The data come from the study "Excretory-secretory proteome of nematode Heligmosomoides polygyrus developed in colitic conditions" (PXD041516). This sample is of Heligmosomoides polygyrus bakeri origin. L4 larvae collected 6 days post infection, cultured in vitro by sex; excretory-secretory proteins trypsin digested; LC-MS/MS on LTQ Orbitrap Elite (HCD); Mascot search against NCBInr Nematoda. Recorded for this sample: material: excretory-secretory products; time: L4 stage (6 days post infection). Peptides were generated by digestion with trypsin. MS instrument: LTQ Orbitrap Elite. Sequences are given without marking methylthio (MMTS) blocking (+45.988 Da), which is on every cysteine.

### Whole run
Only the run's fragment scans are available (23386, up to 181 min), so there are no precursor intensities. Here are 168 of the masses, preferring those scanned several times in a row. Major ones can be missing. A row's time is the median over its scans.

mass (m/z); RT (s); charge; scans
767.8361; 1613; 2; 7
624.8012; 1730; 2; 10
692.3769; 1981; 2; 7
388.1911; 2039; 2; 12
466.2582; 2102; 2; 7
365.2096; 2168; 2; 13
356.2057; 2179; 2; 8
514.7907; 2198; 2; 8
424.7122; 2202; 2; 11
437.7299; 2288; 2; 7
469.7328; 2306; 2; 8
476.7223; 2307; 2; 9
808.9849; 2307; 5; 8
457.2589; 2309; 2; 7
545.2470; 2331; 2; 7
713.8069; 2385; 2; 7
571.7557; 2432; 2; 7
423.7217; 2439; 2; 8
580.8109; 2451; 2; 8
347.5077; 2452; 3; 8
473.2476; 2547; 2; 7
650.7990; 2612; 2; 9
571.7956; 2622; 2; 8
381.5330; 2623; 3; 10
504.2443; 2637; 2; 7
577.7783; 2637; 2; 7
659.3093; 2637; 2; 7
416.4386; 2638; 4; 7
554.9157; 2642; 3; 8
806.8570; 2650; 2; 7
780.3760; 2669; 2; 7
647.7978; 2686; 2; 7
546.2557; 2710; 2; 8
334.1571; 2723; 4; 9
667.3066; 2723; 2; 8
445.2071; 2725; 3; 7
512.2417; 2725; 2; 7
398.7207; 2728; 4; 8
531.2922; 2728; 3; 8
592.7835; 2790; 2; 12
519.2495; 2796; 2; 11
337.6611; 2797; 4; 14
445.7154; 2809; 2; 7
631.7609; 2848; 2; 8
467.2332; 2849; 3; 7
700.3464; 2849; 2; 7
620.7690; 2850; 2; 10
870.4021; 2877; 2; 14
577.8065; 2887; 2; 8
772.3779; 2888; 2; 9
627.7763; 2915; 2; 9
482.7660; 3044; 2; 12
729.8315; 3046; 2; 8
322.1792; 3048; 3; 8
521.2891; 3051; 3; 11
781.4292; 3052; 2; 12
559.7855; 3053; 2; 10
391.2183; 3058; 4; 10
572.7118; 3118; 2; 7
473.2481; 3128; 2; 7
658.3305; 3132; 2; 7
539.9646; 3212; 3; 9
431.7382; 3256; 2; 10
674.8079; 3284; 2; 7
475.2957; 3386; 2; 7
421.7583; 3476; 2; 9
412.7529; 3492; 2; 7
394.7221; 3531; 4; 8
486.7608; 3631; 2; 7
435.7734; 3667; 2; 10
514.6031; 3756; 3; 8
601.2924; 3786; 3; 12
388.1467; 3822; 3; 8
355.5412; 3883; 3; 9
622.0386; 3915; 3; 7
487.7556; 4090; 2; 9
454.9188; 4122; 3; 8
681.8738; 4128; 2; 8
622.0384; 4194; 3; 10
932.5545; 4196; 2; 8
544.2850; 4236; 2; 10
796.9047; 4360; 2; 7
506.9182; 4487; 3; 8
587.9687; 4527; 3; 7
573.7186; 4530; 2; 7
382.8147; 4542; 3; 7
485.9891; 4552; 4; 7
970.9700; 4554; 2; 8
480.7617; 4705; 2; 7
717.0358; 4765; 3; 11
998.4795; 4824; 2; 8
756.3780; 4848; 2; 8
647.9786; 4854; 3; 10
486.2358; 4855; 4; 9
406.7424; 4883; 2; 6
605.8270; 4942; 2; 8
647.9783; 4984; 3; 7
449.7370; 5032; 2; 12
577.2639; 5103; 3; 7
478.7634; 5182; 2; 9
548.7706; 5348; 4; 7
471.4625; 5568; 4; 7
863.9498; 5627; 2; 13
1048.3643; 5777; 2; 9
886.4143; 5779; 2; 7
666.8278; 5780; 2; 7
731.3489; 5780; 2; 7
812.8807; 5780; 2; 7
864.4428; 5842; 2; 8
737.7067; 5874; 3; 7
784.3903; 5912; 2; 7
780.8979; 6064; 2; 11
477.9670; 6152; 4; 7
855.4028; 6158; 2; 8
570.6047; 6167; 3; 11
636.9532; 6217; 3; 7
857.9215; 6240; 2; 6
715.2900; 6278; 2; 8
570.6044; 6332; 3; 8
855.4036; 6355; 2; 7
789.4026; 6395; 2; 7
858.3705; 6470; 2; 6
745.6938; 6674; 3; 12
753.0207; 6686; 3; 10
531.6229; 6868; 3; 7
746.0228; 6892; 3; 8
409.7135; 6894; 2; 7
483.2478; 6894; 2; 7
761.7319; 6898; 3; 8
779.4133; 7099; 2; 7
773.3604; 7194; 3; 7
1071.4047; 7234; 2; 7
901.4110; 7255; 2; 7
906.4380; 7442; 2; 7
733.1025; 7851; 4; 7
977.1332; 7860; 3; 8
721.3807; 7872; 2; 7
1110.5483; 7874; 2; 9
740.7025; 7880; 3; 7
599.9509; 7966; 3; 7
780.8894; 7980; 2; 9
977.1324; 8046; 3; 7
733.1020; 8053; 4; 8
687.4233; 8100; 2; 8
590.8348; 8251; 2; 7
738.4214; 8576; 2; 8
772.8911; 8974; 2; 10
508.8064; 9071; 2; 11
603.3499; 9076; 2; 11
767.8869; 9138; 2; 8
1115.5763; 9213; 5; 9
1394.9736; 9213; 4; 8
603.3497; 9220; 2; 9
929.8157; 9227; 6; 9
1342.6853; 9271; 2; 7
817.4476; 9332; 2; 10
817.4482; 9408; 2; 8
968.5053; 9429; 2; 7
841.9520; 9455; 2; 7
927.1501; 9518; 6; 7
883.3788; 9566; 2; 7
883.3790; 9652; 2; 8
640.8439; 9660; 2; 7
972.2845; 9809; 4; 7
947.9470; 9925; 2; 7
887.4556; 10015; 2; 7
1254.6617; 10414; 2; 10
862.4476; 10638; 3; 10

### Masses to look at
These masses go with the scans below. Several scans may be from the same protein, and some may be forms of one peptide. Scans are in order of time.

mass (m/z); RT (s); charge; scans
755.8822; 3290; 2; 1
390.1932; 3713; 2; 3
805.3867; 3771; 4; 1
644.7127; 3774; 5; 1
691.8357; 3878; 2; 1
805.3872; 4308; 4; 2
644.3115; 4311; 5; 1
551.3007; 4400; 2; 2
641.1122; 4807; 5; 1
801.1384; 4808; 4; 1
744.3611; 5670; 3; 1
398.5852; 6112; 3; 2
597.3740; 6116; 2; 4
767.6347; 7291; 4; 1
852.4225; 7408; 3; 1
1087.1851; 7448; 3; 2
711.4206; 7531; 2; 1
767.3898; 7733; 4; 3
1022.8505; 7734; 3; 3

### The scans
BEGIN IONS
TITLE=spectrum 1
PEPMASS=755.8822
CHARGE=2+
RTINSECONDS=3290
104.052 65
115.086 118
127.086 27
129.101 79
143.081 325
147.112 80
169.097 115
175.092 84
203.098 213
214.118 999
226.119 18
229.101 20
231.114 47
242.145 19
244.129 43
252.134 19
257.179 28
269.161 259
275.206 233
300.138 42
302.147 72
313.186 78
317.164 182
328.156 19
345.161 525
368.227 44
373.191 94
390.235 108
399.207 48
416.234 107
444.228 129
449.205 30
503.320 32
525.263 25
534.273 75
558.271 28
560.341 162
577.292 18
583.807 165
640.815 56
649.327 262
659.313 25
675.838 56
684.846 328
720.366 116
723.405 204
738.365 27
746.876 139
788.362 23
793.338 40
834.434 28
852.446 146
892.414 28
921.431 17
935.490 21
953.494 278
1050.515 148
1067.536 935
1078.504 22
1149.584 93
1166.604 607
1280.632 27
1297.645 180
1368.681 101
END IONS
Ranking:
* AAAMVNTEYGLDKK: confident
Protein: fumarate hydratase (HPBE_LOCUS767, A0A183F3M4)
Marked peaks: [(104.052, "imm(M)"), (115.086, "a2+"), (129.101, "y1-H2O+"), (143.081, "b2+"), (147.112, "y1+"), (214.118, "b3+"), (231.114, "int MV"), (244.129, "int DK"), (275.206, "y2+"), (317.164, "a4+"), (345.161, "b4+"), (373.191, "int AAMV"), (390.235, "y3+"), (416.234, "a5+"), (444.228, "b5+"), (449.205, "int YGLD"), (503.320, "y4+"), (525.263, "y9-H2O++"), (534.273, "y9++"), (558.271, "b6+"), (560.341, "y5+"), (583.807, "y10++"), (640.815, "y11-NH3++"), (649.327, "y11++"), (659.313, "b7+"), (675.838, "y12-H2O++"), (684.846, "y12++"), (720.366, "y13++"), (723.405, "y6+"), (746.876, "precursor-H2O++"), (788.362, "b8+"), (834.434, "y7-H2O+"), (852.446, "y7+"), (935.490, "y8-H2O+"), (953.494, "y8+"), (1050.515, "y9-NH3+"), (1067.536, "y9+"), (1149.584, "y10-NH3+"), (1166.604, "y10+"), (1280.632, "y11-NH3+"), (1297.645, "y11+"), (1368.681, "y12+")]

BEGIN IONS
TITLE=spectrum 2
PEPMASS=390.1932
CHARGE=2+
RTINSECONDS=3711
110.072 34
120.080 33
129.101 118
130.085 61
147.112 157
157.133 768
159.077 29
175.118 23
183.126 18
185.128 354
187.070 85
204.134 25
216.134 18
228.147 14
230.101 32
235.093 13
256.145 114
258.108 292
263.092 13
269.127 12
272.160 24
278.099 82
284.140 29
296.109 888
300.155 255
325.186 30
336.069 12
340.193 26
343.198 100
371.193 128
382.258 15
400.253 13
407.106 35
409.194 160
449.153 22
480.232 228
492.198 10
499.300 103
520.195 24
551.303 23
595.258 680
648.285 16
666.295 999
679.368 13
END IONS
Ranking:
* LADAICK: confident
Protein: fumarate hydratase (HPBE_LOCUS767, A0A183F3M4)
Marked peaks: [(129.101, "y1-H2O+"), (130.085, "y1-NH3+"), (147.112, "y1+"), (157.133, "a2+"), (159.077, "int AD-CO"), (185.128, "b2+"), (187.070, "int AD"), (258.108, "int ADA"), (272.160, "a3+"), (278.099, "y2-H2O+"), (296.109, "y2+"), (300.155, "b3+"), (343.198, "a4+"), (371.193, "b4+"), (409.194, "y3+"), (449.153, "int DAIC"), (480.232, "y4+"), (595.258, "y5+"), (648.285, "y6-H2O+"), (666.295, "y6+")]

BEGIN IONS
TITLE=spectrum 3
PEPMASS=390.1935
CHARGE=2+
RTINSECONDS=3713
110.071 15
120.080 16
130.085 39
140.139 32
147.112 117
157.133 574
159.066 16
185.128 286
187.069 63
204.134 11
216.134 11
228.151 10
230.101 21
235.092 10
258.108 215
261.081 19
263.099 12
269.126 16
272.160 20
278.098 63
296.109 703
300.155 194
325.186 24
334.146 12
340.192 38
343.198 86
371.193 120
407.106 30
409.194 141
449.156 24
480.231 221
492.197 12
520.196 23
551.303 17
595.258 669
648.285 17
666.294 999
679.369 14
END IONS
Same precursor as scan 2 and at about the same time. Shared peaks include that scan's b3+, b4+, y1+, y2+, y3+, y4+, y5+ and y6+.
Ranking:
* LADAICK: confident
Protein: fumarate hydratase (HPBE_LOCUS767, A0A183F3M4)
Marked peaks: [(130.085, "y1-NH3+"), (147.112, "y1+"), (157.133, "a2+"), (185.128, "b2+"), (187.069, "int AD"), (258.108, "int ADA"), (272.160, "a3+"), (278.098, "y2-H2O+"), (296.109, "y2+"), (300.155, "b3+"), (343.198, "a4+"), (371.193, "b4+"), (409.194, "y3+"), (480.231, "y4+"), (595.258, "y5+"), (648.285, "y6-H2O+"), (666.294, "y6+")]

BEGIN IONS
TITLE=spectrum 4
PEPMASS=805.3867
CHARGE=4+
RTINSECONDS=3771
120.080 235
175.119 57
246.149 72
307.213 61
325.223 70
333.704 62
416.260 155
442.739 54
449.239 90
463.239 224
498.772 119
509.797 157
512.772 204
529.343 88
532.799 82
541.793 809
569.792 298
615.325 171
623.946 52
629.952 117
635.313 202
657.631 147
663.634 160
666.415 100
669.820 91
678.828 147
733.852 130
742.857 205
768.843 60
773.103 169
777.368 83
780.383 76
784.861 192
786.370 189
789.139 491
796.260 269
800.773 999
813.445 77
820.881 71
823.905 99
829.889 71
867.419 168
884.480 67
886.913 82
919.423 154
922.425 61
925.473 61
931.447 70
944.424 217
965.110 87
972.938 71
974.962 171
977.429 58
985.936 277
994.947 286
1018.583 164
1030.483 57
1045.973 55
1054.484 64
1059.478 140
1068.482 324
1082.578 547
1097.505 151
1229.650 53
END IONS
Ranking:
* KPVHPNDHVNMSQSSNDTFPTAM(+15.99)HIAVAR isolated at M+1: confident
Protein: fumarate hydratase (HPBE_LOCUS767, A0A183F3M4)
Marked peaks: [(120.080, "imm(F)"), (175.119, "y1+"), (307.213, "b3-H2O+"), (325.223, "b3+"), (333.704, "y6++"), (416.260, "y4+"), (442.739, "y8++"), (463.239, "b8++"), (509.797, "y10-CH4SO++"), (512.772, "b9++"), (529.343, "y5+"), (541.793, "y10++"), (569.792, "b10++"), (615.325, "y11++"), (629.952, "b17+++"), (635.313, "b11++"), (663.634, "b18+++"), (669.820, "b12-H2O++"), (678.828, "b12++"), (733.852, "b13-H2O++"), (742.857, "b13++"), (777.368, "b14-H2O++"), (780.383, "y14++"), (786.370, "b14++"), (789.139, "precursor-CH4SO++++"), (813.445, "y7+"), (820.881, "b15-H2O++"), (823.905, "y15++"), (829.889, "b15++"), (867.419, "y16++"), (884.480, "y8+"), (886.913, "b16++"), (919.423, "y25+++"), (925.473, "b8+"), (931.447, "y17++"), (944.424, "b17++"), (965.110, "y26+++"), (974.962, "y18++"), (985.936, "b18-H2O++"), (994.947, "b18++"), (1018.583, "y10-CH4SO+"), (1030.483, "y28+++"), (1059.478, "b19-H2O++"), (1068.482, "b19++"), (1082.578, "y10+"), (1097.505, "y20++"), (1229.650, "y11+")]

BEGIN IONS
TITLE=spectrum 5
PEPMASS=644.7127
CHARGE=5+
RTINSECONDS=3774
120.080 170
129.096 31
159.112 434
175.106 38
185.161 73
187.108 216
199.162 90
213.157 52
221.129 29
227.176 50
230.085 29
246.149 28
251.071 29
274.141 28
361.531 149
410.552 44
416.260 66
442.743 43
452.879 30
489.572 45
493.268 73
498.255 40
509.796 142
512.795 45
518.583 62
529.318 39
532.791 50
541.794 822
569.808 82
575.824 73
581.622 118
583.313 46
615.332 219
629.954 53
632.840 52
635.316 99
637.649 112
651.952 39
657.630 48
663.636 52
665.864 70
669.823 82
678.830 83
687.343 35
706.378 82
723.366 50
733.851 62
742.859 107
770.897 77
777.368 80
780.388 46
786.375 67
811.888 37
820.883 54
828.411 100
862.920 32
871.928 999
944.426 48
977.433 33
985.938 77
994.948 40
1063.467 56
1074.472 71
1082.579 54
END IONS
Ranking:
* KPVHPNDHVNMSQSSNDTFPTAM(+15.99)HIAVAR isolated at M+2: probable
Protein: fumarate hydratase (HPBE_LOCUS767, A0A183F3M4)
Marked peaks: [(120.080, "imm(F)"), (361.531, "y10+++"), (410.552, "y11+++"), (416.260, "y4+"), (442.743, "y8++"), (493.268, "y9++"), (509.796, "y10-CH4SO++"), (532.791, "y10-H2O++"), (541.794, "y10++"), (615.332, "y11++"), (629.954, "b17+++"), (635.316, "b11++"), (663.636, "b18+++"), (669.823, "b12-H2O++"), (678.830, "b12++"), (723.366, "y13++"), (733.851, "b13-H2O++"), (742.859, "b13++"), (777.368, "b14-H2O++"), (780.388, "y14++"), (786.375, "b14++"), (820.883, "b15-H2O++"), (944.426, "b17++"), (985.938, "b18-H2O++"), (994.948, "b18++"), (1082.579, "y10+")]

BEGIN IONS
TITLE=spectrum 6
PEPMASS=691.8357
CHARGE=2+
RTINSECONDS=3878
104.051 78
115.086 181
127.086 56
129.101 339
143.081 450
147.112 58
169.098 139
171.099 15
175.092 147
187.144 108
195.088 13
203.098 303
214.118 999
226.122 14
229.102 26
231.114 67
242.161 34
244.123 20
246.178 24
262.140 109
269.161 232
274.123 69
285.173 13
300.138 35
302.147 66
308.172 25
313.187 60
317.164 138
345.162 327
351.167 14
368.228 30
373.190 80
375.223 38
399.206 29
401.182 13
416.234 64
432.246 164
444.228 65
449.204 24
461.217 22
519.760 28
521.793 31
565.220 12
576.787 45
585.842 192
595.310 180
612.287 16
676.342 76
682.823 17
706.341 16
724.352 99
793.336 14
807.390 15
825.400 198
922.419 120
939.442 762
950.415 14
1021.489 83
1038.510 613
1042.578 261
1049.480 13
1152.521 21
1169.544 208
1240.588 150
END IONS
Compared with scan 1, this peptide measures about 128.09 Da lighter. Recurring here: scan 1's b2+, b3+, b4+, b5+ and y1+. Shifted by that mass: that scan's y3+ to 262.140 (y2+ here), y4+ to 375.223 (y3+ here), y5+ to 432.246 (y4+ here), y6+ to 595.310 (y5+ here), y7+ to 724.352 (y6+ here).
Ranking:
* AAAMVNTEYGLDK: confident
Protein: fumarate hydratase (HPBE_LOCUS767, A0A183F3M4)
Marked peaks: [(104.051, "imm(M)"), (115.086, "a2+"), (129.101, "y1-H2O+"), (143.081, "b2+"), (147.112, "y1+"), (214.118, "b3+"), (231.114, "int MV"), (262.140, "y2+"), (274.123, "int AAM"), (317.164, "a4+"), (345.162, "b4+"), (373.190, "int AAMV"), (375.223, "y3+"), (416.234, "a5+"), (432.246, "y4+"), (444.228, "b5+"), (449.204, "int YGLD"), (461.217, "y8-H2O++"), (519.760, "y9++"), (595.310, "y5+"), (612.287, "y11-NH3++"), (682.823, "precursor-H2O++"), (706.341, "y6-H2O+"), (724.352, "y6+"), (807.390, "y7-H2O+"), (825.400, "y7+"), (922.419, "y8-NH3+"), (939.442, "y8+"), (1021.489, "y9-NH3+"), (1038.510, "y9+"), (1152.521, "y10-NH3+"), (1169.544, "y10+"), (1240.588, "y11+")]

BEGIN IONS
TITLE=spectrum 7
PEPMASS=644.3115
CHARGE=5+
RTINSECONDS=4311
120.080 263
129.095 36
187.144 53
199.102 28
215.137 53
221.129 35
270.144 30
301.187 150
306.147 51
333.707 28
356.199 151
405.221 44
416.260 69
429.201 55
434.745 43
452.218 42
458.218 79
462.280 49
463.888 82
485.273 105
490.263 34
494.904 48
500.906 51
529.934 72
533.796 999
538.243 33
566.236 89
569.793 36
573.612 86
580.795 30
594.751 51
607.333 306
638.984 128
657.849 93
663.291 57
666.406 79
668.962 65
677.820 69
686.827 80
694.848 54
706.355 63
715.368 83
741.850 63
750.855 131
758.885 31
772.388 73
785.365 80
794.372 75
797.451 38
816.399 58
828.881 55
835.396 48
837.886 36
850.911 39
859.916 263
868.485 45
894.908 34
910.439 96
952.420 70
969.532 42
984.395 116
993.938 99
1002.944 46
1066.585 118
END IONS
Ranking:
* KPVHPNDHVNM(+15.99)SQSSNDTFPTAMHIAVAR: confident
Protein: fumarate hydratase (HPBE_LOCUS767, A0A183F3M4)
Marked peaks: [(120.080, "imm(F)"), (270.144, "int PTA"), (333.707, "y6++"), (356.199, "y10+++"), (405.221, "y11+++"), (416.260, "y4+"), (434.745, "y8++"), (458.218, "b12+++"), (462.280, "b4+"), (485.273, "y9++"), (500.906, "b13+++"), (533.796, "y10++"), (538.243, "int PTAMH"), (569.793, "b10++"), (607.333, "y11++"), (657.849, "y12++"), (666.406, "y6+"), (668.962, "b18+++"), (677.820, "b12-H2O++"), (686.827, "b12++"), (706.355, "y13-H2O++"), (715.368, "y13++"), (741.850, "b13-H2O++"), (750.855, "b13++"), (772.388, "y14++"), (785.365, "b14-H2O++"), (794.372, "b14++"), (797.451, "y7+"), (828.881, "b15-H2O++"), (837.886, "b15++"), (850.911, "y16-NH3++"), (868.485, "y8+"), (894.908, "b16++"), (952.420, "b17++"), (969.532, "y9+"), (993.938, "b18-H2O++"), (1002.944, "b18++"), (1066.585, "y10+")]

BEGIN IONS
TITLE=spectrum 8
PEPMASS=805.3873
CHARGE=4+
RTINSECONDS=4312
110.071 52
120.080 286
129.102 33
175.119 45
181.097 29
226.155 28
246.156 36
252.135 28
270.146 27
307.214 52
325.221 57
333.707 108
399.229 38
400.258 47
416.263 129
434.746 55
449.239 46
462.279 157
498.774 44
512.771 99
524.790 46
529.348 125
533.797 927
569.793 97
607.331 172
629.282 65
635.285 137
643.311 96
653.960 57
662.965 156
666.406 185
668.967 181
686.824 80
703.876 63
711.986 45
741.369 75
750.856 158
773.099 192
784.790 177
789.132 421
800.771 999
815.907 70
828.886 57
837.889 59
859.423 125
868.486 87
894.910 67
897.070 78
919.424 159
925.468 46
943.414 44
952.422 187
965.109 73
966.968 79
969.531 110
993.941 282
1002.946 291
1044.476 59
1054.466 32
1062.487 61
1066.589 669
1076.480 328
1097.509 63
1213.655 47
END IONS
Ranking:
* KPVHPNDHVNM(+15.99)SQSSNDTFPTAMHIAVAR isolated at M+1: confident
Protein: fumarate hydratase (HPBE_LOCUS767, A0A183F3M4)
Marked peaks: [(110.071, "imm(H)"), (120.080, "imm(F)"), (175.119, "y1+"), (226.155, "b2+"), (246.156, "y2+"), (252.135, "int PTA-H2O"), (270.146, "int PTA"), (307.214, "b3-H2O+"), (325.221, "b3+"), (333.707, "y6++"), (399.229, "y7++"), (416.263, "y4+"), (434.746, "y8++"), (462.279, "b4+"), (512.771, "b9++"), (524.790, "y10-H2O++"), (529.348, "y5+"), (533.797, "y10++"), (569.793, "b10++"), (607.331, "y11++"), (635.285, "b17+++"), (643.311, "b11++"), (666.406, "y6+"), (668.967, "b18+++"), (686.824, "b12++"), (750.856, "b13++"), (815.907, "y15++"), (828.886, "b15-H2O++"), (837.889, "b15++"), (859.423, "y16++"), (868.486, "y8+"), (894.910, "b16++"), (897.070, "b24+++"), (919.424, "y25+++"), (925.468, "b8+"), (943.414, "b17-H2O++"), (952.422, "b17++"), (965.109, "y26+++"), (966.968, "y18++"), (969.531, "y9+"), (993.941, "b18-H2O++"), (1002.946, "b18++"), (1066.589, "y10+"), (1076.480, "b19++"), (1097.509, "y20++"), (1213.655, "y11+")]

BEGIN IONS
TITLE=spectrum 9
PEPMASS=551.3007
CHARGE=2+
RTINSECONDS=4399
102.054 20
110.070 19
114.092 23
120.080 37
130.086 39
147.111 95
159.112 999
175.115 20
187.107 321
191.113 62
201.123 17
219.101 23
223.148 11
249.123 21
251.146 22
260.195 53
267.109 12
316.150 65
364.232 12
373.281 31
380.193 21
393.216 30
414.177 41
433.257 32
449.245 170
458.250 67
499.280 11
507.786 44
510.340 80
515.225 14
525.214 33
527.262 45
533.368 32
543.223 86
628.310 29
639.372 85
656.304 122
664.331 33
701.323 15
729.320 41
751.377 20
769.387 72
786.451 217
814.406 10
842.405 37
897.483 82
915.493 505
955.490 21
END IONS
Ranking:
* SVEFEHIIK: confident
Protein: fumarate hydratase (HPBE_LOCUS767, A0A183F3M4)
Marked peaks: [(102.054, "imm(E)"), (110.070, "imm(H)"), (120.080, "imm(F)"), (130.086, "y1-NH3+"), (147.111, "y1+"), (159.112, "a2+"), (187.107, "b2+"), (260.195, "y2+"), (267.109, "int EH"), (316.150, "b3+"), (364.232, "int HII"), (373.281, "y3+"), (380.193, "int EHI"), (414.177, "int FEH"), (449.245, "y7-H2O++"), (458.250, "y7++"), (507.786, "y8++"), (510.340, "y4+"), (527.262, "int FEHI"), (543.223, "int EFEH"), (701.323, "a6+"), (729.320, "b6+"), (786.451, "y6+"), (814.406, "a7+"), (842.405, "b7+"), (897.483, "y7-H2O+"), (915.493, "y7+"), (955.490, "b8+")]

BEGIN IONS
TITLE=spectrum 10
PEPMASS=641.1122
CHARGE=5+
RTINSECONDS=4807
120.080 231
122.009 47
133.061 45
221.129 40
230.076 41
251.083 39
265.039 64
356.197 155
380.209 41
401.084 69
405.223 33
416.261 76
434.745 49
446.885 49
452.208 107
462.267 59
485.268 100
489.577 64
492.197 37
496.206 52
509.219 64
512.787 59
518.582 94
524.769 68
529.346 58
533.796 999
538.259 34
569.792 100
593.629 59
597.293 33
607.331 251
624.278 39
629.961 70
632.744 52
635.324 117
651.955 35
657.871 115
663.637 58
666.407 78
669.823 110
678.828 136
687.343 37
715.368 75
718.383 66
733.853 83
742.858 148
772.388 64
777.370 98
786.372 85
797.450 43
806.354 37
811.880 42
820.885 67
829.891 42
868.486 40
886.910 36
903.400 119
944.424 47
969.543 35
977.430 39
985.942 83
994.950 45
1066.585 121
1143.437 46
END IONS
Against scan 7, this peptide measures about 16.00 Da lighter. Recurring here: that scan's y9++, y10+, y10++, y10+++, y11++, y11+++, y13++ and y14++. Shifted by that mass, divided by the ion's charge: that scan's b12++ to 678.828, b13++ to 742.858, b14++ to 786.372, b15++ to 829.891, b16++ to 886.910.
Ranking:
* KPVHPNDHVNMSQSSNDTFPTAMHIAVAR: confident
Protein: fumarate hydratase (HPBE_LOCUS767, A0A183F3M4)
Marked peaks: [(120.080, "imm(F)"), (230.076, "int ND"), (356.197, "y10+++"), (405.223, "y11+++"), (416.261, "y4+"), (434.745, "y8++"), (485.268, "y9++"), (529.346, "y5+"), (533.796, "y10++"), (569.792, "b10++"), (607.331, "y11++"), (629.961, "b17+++"), (663.637, "b18+++"), (666.407, "y6+"), (669.823, "b12-H2O++"), (678.828, "b12++"), (715.368, "y13++"), (733.853, "b13-H2O++"), (742.858, "b13++"), (772.388, "y14++"), (777.370, "b14-H2O++"), (786.372, "b14++"), (797.450, "y7+"), (820.885, "b15-H2O++"), (829.891, "b15++"), (868.486, "y8+"), (886.910, "b16++"), (944.424, "b17++"), (969.543, "y9+"), (985.942, "b18-H2O++"), (994.950, "b18++"), (1066.585, "y10+")]

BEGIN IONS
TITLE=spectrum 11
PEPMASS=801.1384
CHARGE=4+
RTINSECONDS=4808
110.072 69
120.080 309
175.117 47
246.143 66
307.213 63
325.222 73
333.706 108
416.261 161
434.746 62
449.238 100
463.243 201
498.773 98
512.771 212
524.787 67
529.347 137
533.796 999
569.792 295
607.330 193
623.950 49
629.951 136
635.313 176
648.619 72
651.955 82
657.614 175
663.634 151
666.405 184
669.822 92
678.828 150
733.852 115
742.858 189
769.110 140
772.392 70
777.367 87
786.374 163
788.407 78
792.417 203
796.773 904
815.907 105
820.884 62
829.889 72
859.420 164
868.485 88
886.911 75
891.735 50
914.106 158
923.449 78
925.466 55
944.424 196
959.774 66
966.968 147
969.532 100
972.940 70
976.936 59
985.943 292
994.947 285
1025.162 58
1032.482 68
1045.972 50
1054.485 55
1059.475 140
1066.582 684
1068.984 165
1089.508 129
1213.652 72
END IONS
Same neutral mass as scan 10, at another charge and at about the same time. Shared peaks include scan 10's y6+, y8+, y8++, y9+, y10+, y10++, y11++ and y14++.
Ranking:
* KPVHPNDHVNMSQSSNDTFPTAMHIAVAR: confident
Protein: fumarate hydratase (HPBE_LOCUS767, A0A183F3M4)
Marked peaks: [(110.072, "imm(H)"), (120.080, "imm(F)"), (175.117, "y1+"), (307.213, "b3-H2O+"), (325.222, "b3+"), (333.706, "y6++"), (416.261, "y4+"), (434.746, "y8++"), (512.771, "b9++"), (524.787, "y10-H2O++"), (529.347, "y5+"), (533.796, "y10++"), (569.792, "b10++"), (607.330, "y11++"), (629.951, "b17+++"), (635.313, "b11++"), (663.634, "b18+++"), (666.405, "y6+"), (669.822, "b12-H2O++"), (678.828, "b12++"), (733.852, "b13-H2O++"), (742.858, "b13++"), (769.110, "y28++++"), (772.392, "y14++"), (777.367, "b14-H2O++"), (786.374, "b14++"), (788.407, "b7+"), (815.907, "y15++"), (820.884, "b15-H2O++"), (829.889, "b15++"), (859.420, "y16++"), (868.485, "y8+"), (886.911, "b16++"), (891.735, "b24+++"), (923.449, "y17++"), (925.466, "b8+"), (944.424, "b17++"), (959.774, "y26+++"), (966.968, "y18++"), (969.532, "y9+"), (985.943, "b18-H2O++"), (994.947, "b18++"), (1032.482, "y19++"), (1059.475, "b19-H2O++"), (1066.582, "y10+"), (1089.508, "y20++"), (1213.652, "y11+")]

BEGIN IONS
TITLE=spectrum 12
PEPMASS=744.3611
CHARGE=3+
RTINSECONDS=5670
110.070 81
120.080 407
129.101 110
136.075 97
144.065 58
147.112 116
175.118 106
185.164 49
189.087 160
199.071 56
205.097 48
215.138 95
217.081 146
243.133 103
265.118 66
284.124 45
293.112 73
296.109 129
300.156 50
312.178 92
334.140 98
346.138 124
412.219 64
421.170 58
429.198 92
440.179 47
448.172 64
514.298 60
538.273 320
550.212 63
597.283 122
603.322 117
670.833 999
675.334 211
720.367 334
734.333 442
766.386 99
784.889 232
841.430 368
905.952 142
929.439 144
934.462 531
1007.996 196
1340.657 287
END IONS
Ranking:
* DTFGELEVPADKYYGAQTAR: confident
Protein: fumarate hydratase (HPBE_LOCUS767, A0A183F3M4)
Marked peaks: [(120.080, "imm(F)"), (136.075, "imm(Y)"), (175.118, "y1+"), (189.087, "a2+"), (199.071, "b2-H2O+"), (205.097, "int FG"), (215.138, "int EL-CO"), (217.081, "b2+"), (243.133, "int EL"), (284.124, "int PAD"), (300.156, "int GEL"), (334.140, "int FGE"), (346.138, "b3-H2O+"), (412.219, "int PADK"), (421.170, "b4+"), (429.198, "int GELE"), (550.212, "b5+"), (603.322, "y6+"), (670.833, "y12++"), (720.367, "y13++"), (766.386, "y7+"), (784.889, "y14++"), (841.430, "y15++"), (905.952, "y16++"), (929.439, "y8+"), (934.462, "y17++"), (1007.996, "y18++"), (1340.657, "y12+")]

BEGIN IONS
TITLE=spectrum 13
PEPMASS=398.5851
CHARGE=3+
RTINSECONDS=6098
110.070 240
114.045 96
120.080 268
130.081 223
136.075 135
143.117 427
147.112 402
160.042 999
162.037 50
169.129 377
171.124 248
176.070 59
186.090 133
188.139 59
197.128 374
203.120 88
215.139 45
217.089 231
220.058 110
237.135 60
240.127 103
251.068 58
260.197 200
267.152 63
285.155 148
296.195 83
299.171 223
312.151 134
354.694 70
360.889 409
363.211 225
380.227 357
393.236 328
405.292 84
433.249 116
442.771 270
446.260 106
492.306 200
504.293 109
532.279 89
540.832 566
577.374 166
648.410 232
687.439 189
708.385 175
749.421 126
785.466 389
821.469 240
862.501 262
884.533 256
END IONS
Ranking:
* LPVVHAFGILK: confident
Protein: fumarate hydratase (HPBE_LOCUS767, A0A183F3M4)
Marked peaks: [(110.070, "imm(H)"), (120.080, "imm(F)"), (147.112, "y1+"), (260.197, "y2+"), (296.195, "int PVV"), (360.889, "y10+++"), (393.236, "y7++"), (442.771, "y8++"), (492.306, "y9++"), (504.293, "int PVVHA"), (540.832, "y10++"), (577.374, "y5+"), (648.410, "y6+"), (785.466, "y7+"), (821.469, "b8+"), (884.533, "y8+")]

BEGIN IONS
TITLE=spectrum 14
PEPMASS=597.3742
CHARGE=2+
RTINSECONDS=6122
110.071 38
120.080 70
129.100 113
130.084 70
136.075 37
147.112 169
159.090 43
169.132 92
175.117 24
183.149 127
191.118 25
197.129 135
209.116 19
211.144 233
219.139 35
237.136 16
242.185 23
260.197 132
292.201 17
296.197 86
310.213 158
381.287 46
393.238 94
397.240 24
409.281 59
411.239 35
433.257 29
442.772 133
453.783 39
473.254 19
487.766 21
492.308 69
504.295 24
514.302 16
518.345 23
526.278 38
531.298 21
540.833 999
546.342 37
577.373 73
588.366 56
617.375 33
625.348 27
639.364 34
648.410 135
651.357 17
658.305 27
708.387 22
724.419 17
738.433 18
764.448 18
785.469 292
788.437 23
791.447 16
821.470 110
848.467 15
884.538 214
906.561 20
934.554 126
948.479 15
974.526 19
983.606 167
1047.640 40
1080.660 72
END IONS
Same neutral mass as scan 13, at another charge and at about the same time. Recurring here: scan 13's y5+, y6+, y7+, y7++, y8+, y8++, y9++ and y10++.
Ranking:
* LPVVHAFGILK: confident
Protein: fumarate hydratase (HPBE_LOCUS767, A0A183F3M4)
Marked peaks: [(110.071, "imm(H)"), (120.080, "imm(F)"), (147.112, "y1+"), (169.132, "int PV-CO"), (183.149, "a2+"), (197.129, "int PV"), (211.144, "b2+"), (237.136, "int VH"), (242.185, "y2-H2O+"), (260.197, "y2+"), (292.201, "b3-H2O+"), (296.197, "int PVV"), (310.213, "b3+"), (381.287, "a4+"), (393.238, "y7++"), (409.281, "b4+"), (411.239, "b8++"), (433.257, "int PVVH"), (442.772, "y8++"), (492.308, "y9++"), (504.295, "int PVVHA"), (518.345, "a5+"), (540.833, "y10++"), (546.342, "b5+"), (577.373, "y5+"), (588.366, "precursor-H2O++"), (617.375, "b6+"), (648.410, "y6+"), (764.448, "b7+"), (785.469, "y7+"), (821.470, "b8+"), (884.538, "y8+"), (906.561, "a9+"), (934.554, "b9+"), (983.606, "y9+"), (1047.640, "b10+"), (1080.660, "y10+")]

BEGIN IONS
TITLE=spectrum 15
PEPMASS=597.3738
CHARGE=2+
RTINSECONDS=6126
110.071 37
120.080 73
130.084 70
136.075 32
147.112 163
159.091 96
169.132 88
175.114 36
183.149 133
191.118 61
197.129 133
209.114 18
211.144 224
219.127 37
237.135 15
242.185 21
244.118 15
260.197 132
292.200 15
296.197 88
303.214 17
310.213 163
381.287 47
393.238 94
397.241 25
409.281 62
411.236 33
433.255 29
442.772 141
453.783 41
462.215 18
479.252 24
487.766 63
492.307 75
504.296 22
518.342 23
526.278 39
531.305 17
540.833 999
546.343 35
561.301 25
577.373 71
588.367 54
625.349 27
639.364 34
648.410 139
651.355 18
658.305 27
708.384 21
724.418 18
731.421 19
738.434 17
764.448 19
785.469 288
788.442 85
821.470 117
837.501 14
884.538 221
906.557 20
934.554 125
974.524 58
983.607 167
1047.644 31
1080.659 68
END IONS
Same neutral mass as scan 13, at another charge and at about the same time. Recurring here: that scan's y5+, y6+, y7+, y7++, y8+, y8++, y9++ and y10++.
Ranking:
* LPVVHAFGILK: confident
Protein: fumarate hydratase (HPBE_LOCUS767, A0A183F3M4)
Marked peaks: [(110.071, "imm(H)"), (120.080, "imm(F)"), (130.084, "y1-NH3+"), (147.112, "y1+"), (169.132, "int PV-CO"), (183.149, "a2+"), (197.129, "int PV"), (211.144, "b2+"), (237.135, "int VH"), (242.185, "y2-H2O+"), (260.197, "y2+"), (292.200, "b3-H2O+"), (296.197, "int PVV"), (310.213, "b3+"), (381.287, "a4+"), (393.238, "y7++"), (409.281, "b4+"), (411.236, "b8++"), (433.255, "int PVVH"), (442.772, "y8++"), (492.307, "y9++"), (504.296, "int PVVHA"), (540.833, "y10++"), (546.343, "b5+"), (577.373, "y5+"), (588.367, "precursor-H2O++"), (648.410, "y6+"), (764.448, "b7+"), (785.469, "y7+"), (821.470, "b8+"), (884.538, "y8+"), (906.557, "a9+"), (934.554, "b9+"), (983.607, "y9+"), (1047.644, "b10+"), (1080.659, "y10+")]

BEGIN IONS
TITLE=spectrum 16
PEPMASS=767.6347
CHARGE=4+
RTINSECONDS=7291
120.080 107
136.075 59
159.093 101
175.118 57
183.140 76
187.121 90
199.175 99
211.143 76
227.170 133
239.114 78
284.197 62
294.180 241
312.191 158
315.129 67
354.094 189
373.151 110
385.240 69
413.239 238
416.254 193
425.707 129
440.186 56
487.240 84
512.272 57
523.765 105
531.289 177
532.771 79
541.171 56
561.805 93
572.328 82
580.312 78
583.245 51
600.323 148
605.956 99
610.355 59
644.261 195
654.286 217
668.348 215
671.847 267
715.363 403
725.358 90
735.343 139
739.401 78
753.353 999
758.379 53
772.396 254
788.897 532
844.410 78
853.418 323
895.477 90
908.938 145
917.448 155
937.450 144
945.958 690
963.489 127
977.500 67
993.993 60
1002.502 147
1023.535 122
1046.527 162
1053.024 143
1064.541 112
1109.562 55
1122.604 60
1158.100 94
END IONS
Ranking:
* THTQDAVPLTLGQEFSGYVQQVHN(+0.98)GIAR: confident
Protein: fumarate hydratase (HPBE_LOCUS767, A0A183F3M4)
Marked peaks: [(120.080, "imm(F)"), (136.075, "imm(Y)"), (175.118, "y1+"), (211.143, "int PL"), (239.114, "b2+"), (294.180, "int PLT-H2O"), (312.191, "int PLT"), (315.129, "int QDA"), (425.707, "b8++"), (512.272, "y9++"), (523.765, "b10-H2O++"), (531.289, "y5+"), (532.771, "b10++"), (561.805, "y10++"), (580.312, "b11-H2O++"), (583.245, "b5+"), (610.355, "int PLTLGQ"), (654.286, "b6+"), (668.348, "y6+"), (671.847, "y12++"), (715.363, "y13++"), (725.358, "a7+"), (735.343, "b7-H2O+"), (753.353, "b7+"), (772.396, "y21+++"), (788.897, "y14++"), (844.410, "y15-H2O++"), (853.418, "y15++"), (895.477, "y8+"), (908.938, "y16-NH3++"), (917.448, "y16++"), (937.450, "y17-NH3++"), (945.958, "y17++"), (963.489, "b9+"), (993.993, "y18-NH3++"), (1002.502, "y18++"), (1023.535, "y9+"), (1046.527, "b10-H2O+"), (1053.024, "y19++"), (1064.541, "b10+"), (1109.562, "y20++"), (1122.604, "y10+"), (1158.100, "y21++")]

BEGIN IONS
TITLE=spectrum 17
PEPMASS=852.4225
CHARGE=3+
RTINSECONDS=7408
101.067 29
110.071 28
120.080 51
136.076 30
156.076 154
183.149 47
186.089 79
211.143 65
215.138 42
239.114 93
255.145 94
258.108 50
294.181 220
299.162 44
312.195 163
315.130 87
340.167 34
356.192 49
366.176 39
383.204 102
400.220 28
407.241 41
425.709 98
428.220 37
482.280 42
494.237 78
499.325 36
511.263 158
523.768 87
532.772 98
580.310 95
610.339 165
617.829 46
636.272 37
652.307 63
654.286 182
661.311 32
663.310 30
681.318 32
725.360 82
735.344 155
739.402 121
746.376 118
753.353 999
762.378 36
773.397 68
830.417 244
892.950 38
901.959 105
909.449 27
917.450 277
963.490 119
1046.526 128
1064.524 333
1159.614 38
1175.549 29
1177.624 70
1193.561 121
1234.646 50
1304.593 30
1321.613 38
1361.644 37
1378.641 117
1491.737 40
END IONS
Relative to scan 16, the neutral mass is about 512.26 Da lighter. The peaks in common include that scan's b2+, b6+, b7+, b8++, b9+ and b10++. Shifted by that mass, divided by the ion's charge: that scan's y8+ to 383.204 (y3+ here), y9+ to 511.263 (y4+ here), y16++ to 661.311 (y11++ here), y21++ to 901.959 (y16++ here).
Ranking:
* THTQDAVPLTLGQEFSGYVQQVH: confident
Protein: fumarate hydratase (HPBE_LOCUS767, A0A183F3M4)
Marked peaks: [(110.071, "imm(H)"), (120.080, "imm(F)"), (136.076, "imm(Y)"), (156.076, "y1+"), (183.149, "int PL-CO"), (186.089, "int GQ"), (211.143, "int PL"), (215.138, "int LT"), (239.114, "b2+"), (255.145, "y2+"), (258.108, "int QE"), (294.181, "int PLT-H2O"), (312.195, "int PLT"), (315.130, "int QDA"), (356.192, "int VQQ"), (366.176, "y3-NH3+"), (383.204, "y3+"), (400.220, "int TLGQ"), (425.709, "b8++"), (494.237, "y4-NH3+"), (511.263, "y4+"), (523.768, "b10-H2O++"), (532.772, "b10++"), (580.310, "b11-H2O++"), (617.829, "b12++"), (636.272, "b6-H2O+"), (652.307, "y11-H2O++"), (654.286, "b6+"), (661.311, "y11++"), (681.318, "y12-NH3++"), (725.360, "a7+"), (735.344, "b7-H2O+"), (746.376, "b14++"), (753.353, "b7+"), (773.397, "y6+"), (830.417, "y7+"), (892.950, "y16-H2O++"), (901.959, "y16++"), (917.450, "y8+"), (963.490, "b9+"), (1046.526, "b10-H2O+"), (1159.614, "b11-H2O+"), (1175.549, "y10-H2O+"), (1177.624, "b11+"), (1193.561, "y10+"), (1234.646, "b12+"), (1304.593, "y11-NH3+"), (1321.613, "y11+"), (1378.641, "y12+"), (1491.737, "b14+")]

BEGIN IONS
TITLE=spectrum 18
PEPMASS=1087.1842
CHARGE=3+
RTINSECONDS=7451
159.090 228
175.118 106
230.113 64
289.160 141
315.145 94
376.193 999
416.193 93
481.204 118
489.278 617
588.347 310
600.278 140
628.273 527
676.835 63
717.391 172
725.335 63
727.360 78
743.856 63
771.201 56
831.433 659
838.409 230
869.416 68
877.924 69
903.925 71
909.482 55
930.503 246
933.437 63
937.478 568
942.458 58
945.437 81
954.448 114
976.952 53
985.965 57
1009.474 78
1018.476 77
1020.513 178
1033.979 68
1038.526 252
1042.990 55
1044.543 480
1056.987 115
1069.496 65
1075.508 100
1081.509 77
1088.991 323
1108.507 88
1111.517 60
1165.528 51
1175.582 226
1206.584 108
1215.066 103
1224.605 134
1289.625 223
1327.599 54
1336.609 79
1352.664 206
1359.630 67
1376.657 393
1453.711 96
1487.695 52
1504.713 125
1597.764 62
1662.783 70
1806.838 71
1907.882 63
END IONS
Ranking:
* LDDHFPLVTWQTGSGTQSNMNVNEVISNR: confident
Protein: fumarate hydratase (HPBE_LOCUS767, A0A183F3M4)
Marked peaks: [(159.090, "imm(W)"), (175.118, "y1+"), (230.113, "int QT"), (289.160, "y2+"), (315.145, "int WQ"), (376.193, "y3+"), (416.193, "int TWQ"), (481.204, "b4+"), (489.278, "y4+"), (588.347, "y5+"), (600.278, "a5+"), (628.273, "b5+"), (676.835, "b11++"), (717.391, "y6+"), (727.360, "b12++"), (743.856, "y13-H2O++"), (831.433, "y7+"), (838.409, "b7+"), (869.416, "b16-H2O++"), (903.925, "y17++"), (909.482, "a8+"), (930.503, "y8+"), (933.437, "b17-H2O++"), (937.478, "b8+"), (942.458, "b17++"), (945.437, "y18-H2O++"), (954.448, "y18++"), (976.952, "b18-H2O++"), (985.965, "b18++"), (1009.474, "y19-H2O++"), (1018.476, "y19++"), (1020.513, "b9-H2O+"), (1033.979, "b19-H2O++"), (1038.526, "b9+"), (1042.990, "b19++"), (1044.543, "y9+"), (1081.509, "precursor-NH3+++"), (1108.507, "b20++"), (1111.517, "y20++"), (1165.528, "b21++"), (1175.582, "y10+"), (1206.584, "b10-H2O+"), (1215.066, "b22++"), (1224.605, "b10+"), (1289.625, "y11+"), (1327.599, "b24-H2O++"), (1336.609, "b24++"), (1352.664, "b11+"), (1359.630, "y12-NH3+"), (1376.657, "y12+"), (1453.711, "b12+"), (1487.695, "y13-NH3+"), (1504.713, "y13+"), (1597.764, "b14+"), (1662.783, "y15+"), (1806.838, "y17+"), (1907.882, "y18+")]

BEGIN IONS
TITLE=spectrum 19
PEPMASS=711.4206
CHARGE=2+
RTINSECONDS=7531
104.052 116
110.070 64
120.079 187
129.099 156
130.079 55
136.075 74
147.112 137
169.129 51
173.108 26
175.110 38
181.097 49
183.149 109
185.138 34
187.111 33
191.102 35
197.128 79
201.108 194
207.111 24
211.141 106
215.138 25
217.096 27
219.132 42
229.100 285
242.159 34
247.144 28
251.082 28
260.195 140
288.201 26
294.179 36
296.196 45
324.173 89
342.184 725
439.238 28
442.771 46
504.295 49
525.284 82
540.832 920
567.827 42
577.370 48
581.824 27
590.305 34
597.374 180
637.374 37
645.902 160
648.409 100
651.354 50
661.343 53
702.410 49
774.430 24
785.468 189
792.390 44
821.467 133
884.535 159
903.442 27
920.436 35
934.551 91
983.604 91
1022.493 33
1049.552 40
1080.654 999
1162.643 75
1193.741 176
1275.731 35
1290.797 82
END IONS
Against scan 14, the neutral mass is about 228.09 Da heavier. The peaks in common include that scan's y5+, y6+, y7+, y8+, y8++, y9+, y10+ and y10++. Moved by the same mass, divided by the ion's charge: scan 14's b2+ to 439.238 (b4+ here), b4+ to 637.374 (b6+ here), b5+ to 774.430 (b7+ here), b8+ to 1049.552 (b10+ here), b8++ to 525.284 (b10++ here).
Ranking:
* MPLPVVHAFGILK: confident
Protein: fumarate hydratase (HPBE_LOCUS767, A0A183F3M4)
Marked peaks: [(104.052, "imm(M)"), (110.070, "imm(H)"), (120.079, "imm(F)"), (147.112, "y1+"), (197.128, "int PV"), (201.108, "a2+"), (229.100, "b2+"), (260.195, "y2+"), (296.196, "int PVV"), (324.173, "b3-H2O+"), (342.184, "b3+"), (439.238, "b4+"), (442.771, "y8++"), (504.295, "int PVVHA"), (525.284, "b10++"), (540.832, "y10++"), (577.370, "y5+"), (581.824, "b11++"), (597.374, "y11++"), (637.374, "b6+"), (645.902, "y12++"), (648.409, "y6+"), (702.410, "precursor-H2O++"), (774.430, "b7+"), (785.468, "y7+"), (884.535, "y8+"), (983.604, "y9+"), (1049.552, "b10+"), (1080.654, "y10+"), (1162.643, "b11+"), (1193.741, "y11+"), (1275.731, "b12+"), (1290.797, "y12+")]

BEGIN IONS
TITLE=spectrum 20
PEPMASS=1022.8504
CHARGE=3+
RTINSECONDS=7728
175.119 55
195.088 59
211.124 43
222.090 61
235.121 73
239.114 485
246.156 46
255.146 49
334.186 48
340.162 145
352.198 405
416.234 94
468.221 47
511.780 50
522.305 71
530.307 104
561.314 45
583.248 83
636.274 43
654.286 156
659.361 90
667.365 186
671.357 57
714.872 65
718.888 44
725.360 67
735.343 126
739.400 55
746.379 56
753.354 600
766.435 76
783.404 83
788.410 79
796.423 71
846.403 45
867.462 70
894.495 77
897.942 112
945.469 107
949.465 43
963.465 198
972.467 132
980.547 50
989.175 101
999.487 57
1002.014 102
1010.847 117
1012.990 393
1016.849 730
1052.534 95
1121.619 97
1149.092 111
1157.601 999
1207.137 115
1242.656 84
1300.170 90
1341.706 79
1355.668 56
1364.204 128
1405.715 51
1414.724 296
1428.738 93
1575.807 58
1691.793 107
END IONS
Relative to scan 16, this peptide measures about 0.98 Da lighter. The peaks in common include that scan's b2+, b5+, b6+, b7+ and y1+. Shifted by that mass, divided by the ion's charge: scan 16's y5+ to 530.307, y6+ to 667.365, y8+ to 894.495, y9++ to 511.780, y10+ to 1121.619.
Ranking:
* THTQDAVPLTLGQEFSGYVQQVHNGIAR: confident
Protein: fumarate hydratase (HPBE_LOCUS767, A0A183F3M4)
Marked peaks: [(175.119, "y1+"), (239.114, "b2+"), (246.156, "y2+"), (334.186, "y6++"), (340.162, "b3+"), (468.221, "b4+"), (511.780, "y9++"), (530.307, "y5+"), (561.314, "y10++"), (583.248, "b5+"), (636.274, "b6-H2O+"), (654.286, "b6+"), (667.365, "y6+"), (671.357, "y12++"), (714.872, "y13++"), (725.360, "a7+"), (735.343, "b7-H2O+"), (746.379, "b14++"), (753.354, "b7+"), (766.435, "y7+"), (788.410, "y14++"), (894.495, "y8+"), (945.469, "y17++"), (989.175, "y27+++"), (1002.014, "y18++"), (1016.849, "precursor-H2O+++"), (1052.534, "y19++"), (1121.619, "y10+"), (1149.092, "y21-NH3++"), (1157.601, "y21++"), (1207.137, "y22++"), (1242.656, "y23++"), (1300.170, "y24++"), (1341.706, "y12+"), (1364.204, "y25++"), (1405.715, "y26-H2O++"), (1414.724, "y26++"), (1428.738, "y13+"), (1575.807, "y14+")]

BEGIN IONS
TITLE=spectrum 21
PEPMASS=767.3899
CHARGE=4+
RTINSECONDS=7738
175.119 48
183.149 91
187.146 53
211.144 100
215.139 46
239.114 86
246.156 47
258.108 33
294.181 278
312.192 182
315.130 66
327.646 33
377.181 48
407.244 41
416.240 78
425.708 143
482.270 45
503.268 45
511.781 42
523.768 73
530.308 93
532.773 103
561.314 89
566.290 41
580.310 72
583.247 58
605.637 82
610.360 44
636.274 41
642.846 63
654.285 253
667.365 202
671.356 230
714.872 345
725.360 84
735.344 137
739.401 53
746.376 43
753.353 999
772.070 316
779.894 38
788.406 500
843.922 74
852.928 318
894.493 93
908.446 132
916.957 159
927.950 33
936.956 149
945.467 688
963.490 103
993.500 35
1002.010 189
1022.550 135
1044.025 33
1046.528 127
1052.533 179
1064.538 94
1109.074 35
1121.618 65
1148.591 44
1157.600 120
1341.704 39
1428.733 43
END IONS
The same neutral mass as scan 20, at another charge and at about the same time. Recurring here: scan 20's y12++, y13+, y13++, y14++, y17++, y18++, y19++ and y21++.
Ranking:
* THTQDAVPLTLGQEFSGYVQQVHNGIAR: confident
Protein: fumarate hydratase (HPBE_LOCUS767, A0A183F3M4)
Marked peaks: [(175.119, "y1+"), (183.149, "int PL-CO"), (187.146, "int LT-CO"), (211.144, "int PL"), (215.139, "int LT"), (239.114, "b2+"), (246.156, "y2+"), (258.108, "int QE"), (294.181, "int PLT-H2O"), (312.192, "int PLT"), (315.130, "int QDA"), (327.646, "b6++"), (377.181, "b7++"), (425.708, "b8++"), (503.268, "y9-NH3++"), (511.781, "y9++"), (523.768, "b10-H2O++"), (530.308, "y5+"), (532.773, "b10++"), (561.314, "y10++"), (580.310, "b11-H2O++"), (583.247, "b5+"), (610.360, "int PLTLGQ"), (636.274, "b6-H2O+"), (642.846, "y11++"), (654.285, "b6+"), (667.365, "y6+"), (671.356, "y12++"), (714.872, "y13++"), (725.360, "a7+"), (735.344, "b7-H2O+"), (746.376, "b14++"), (753.353, "b7+"), (772.070, "y21+++"), (779.894, "y14-NH3++"), (788.406, "y14++"), (843.922, "y15-H2O++"), (852.928, "y15++"), (894.493, "y8+"), (908.446, "y16-NH3++"), (916.957, "y16++"), (936.956, "y17-NH3++"), (945.467, "y17++"), (963.490, "b9+"), (993.500, "y18-NH3++"), (1002.010, "y18++"), (1022.550, "y9+"), (1044.025, "y19-NH3++"), (1046.528, "b10-H2O+"), (1052.533, "y19++"), (1064.538, "b10+"), (1109.074, "y20++"), (1121.618, "y10+"), (1148.591, "y21-H2O++"), (1157.600, "y21++"), (1341.704, "y12+"), (1428.733, "y13+")]

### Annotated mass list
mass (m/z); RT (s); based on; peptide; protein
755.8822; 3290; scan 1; AAAMVNTEYGLDKK; fumarate hydratase (A0A183F3M4)
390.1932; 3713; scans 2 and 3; LADAICK; fumarate hydratase (A0A183F3M4)
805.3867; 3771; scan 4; KPVHPNDHVNMSQSSNDTFPTAM(+15.99)HIAVAR isolated at M+1; fumarate hydratase (A0A183F3M4)
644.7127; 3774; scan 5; KPVHPNDHVNMSQSSNDTFPTAM(+15.99)HIAVAR isolated at M+2; fumarate hydratase (A0A183F3M4)
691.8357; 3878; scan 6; AAAMVNTEYGLDK; fumarate hydratase (A0A183F3M4)
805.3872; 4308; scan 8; KPVHPNDHVNM(+15.99)SQSSNDTFPTAMHIAVAR isolated at M+1; fumarate hydratase (A0A183F3M4)
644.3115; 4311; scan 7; KPVHPNDHVNM(+15.99)SQSSNDTFPTAMHIAVAR; fumarate hydratase (A0A183F3M4)
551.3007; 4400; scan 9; SVEFEHIIK; fumarate hydratase (A0A183F3M4)
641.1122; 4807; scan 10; KPVHPNDHVNMSQSSNDTFPTAMHIAVAR; fumarate hydratase (A0A183F3M4)
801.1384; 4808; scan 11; KPVHPNDHVNMSQSSNDTFPTAMHIAVAR; fumarate hydratase (A0A183F3M4)
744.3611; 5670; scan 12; DTFGELEVPADKYYGAQTAR; fumarate hydratase (A0A183F3M4)
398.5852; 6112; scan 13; LPVVHAFGILK; fumarate hydratase (A0A183F3M4)
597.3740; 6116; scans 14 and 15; LPVVHAFGILK; fumarate hydratase (A0A183F3M4)
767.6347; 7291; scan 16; THTQDAVPLTLGQEFSGYVQQVHN(+0.98)GIAR; fumarate hydratase (A0A183F3M4)
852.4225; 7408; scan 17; THTQDAVPLTLGQEFSGYVQQVH; fumarate hydratase (A0A183F3M4)
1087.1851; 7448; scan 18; LDDHFPLVTWQTGSGTQSNMNVNEVISNR; fumarate hydratase (A0A183F3M4)
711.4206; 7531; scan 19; MPLPVVHAFGILK; fumarate hydratase (A0A183F3M4)
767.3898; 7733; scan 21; THTQDAVPLTLGQEFSGYVQQVHNGIAR; fumarate hydratase (A0A183F3M4)
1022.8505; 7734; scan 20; THTQDAVPLTLGQEFSGYVQQVHNGIAR; fumarate hydratase (A0A183F3M4)

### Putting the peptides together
- Scans 1, 2, 3, 4, 5, 6, 7, 8, 9, 10, 11, 12, 13, 14, 15, 16, 17, 18, 19, 20 and 21: 11 peptides of fumarate hydratase (HPBE_LOCUS767, A0A183F3M4). These scans cover residues 25-44, 58-70, 72-92, 102-130, 143-171, 192-200 and 204-231 of its 470 residues.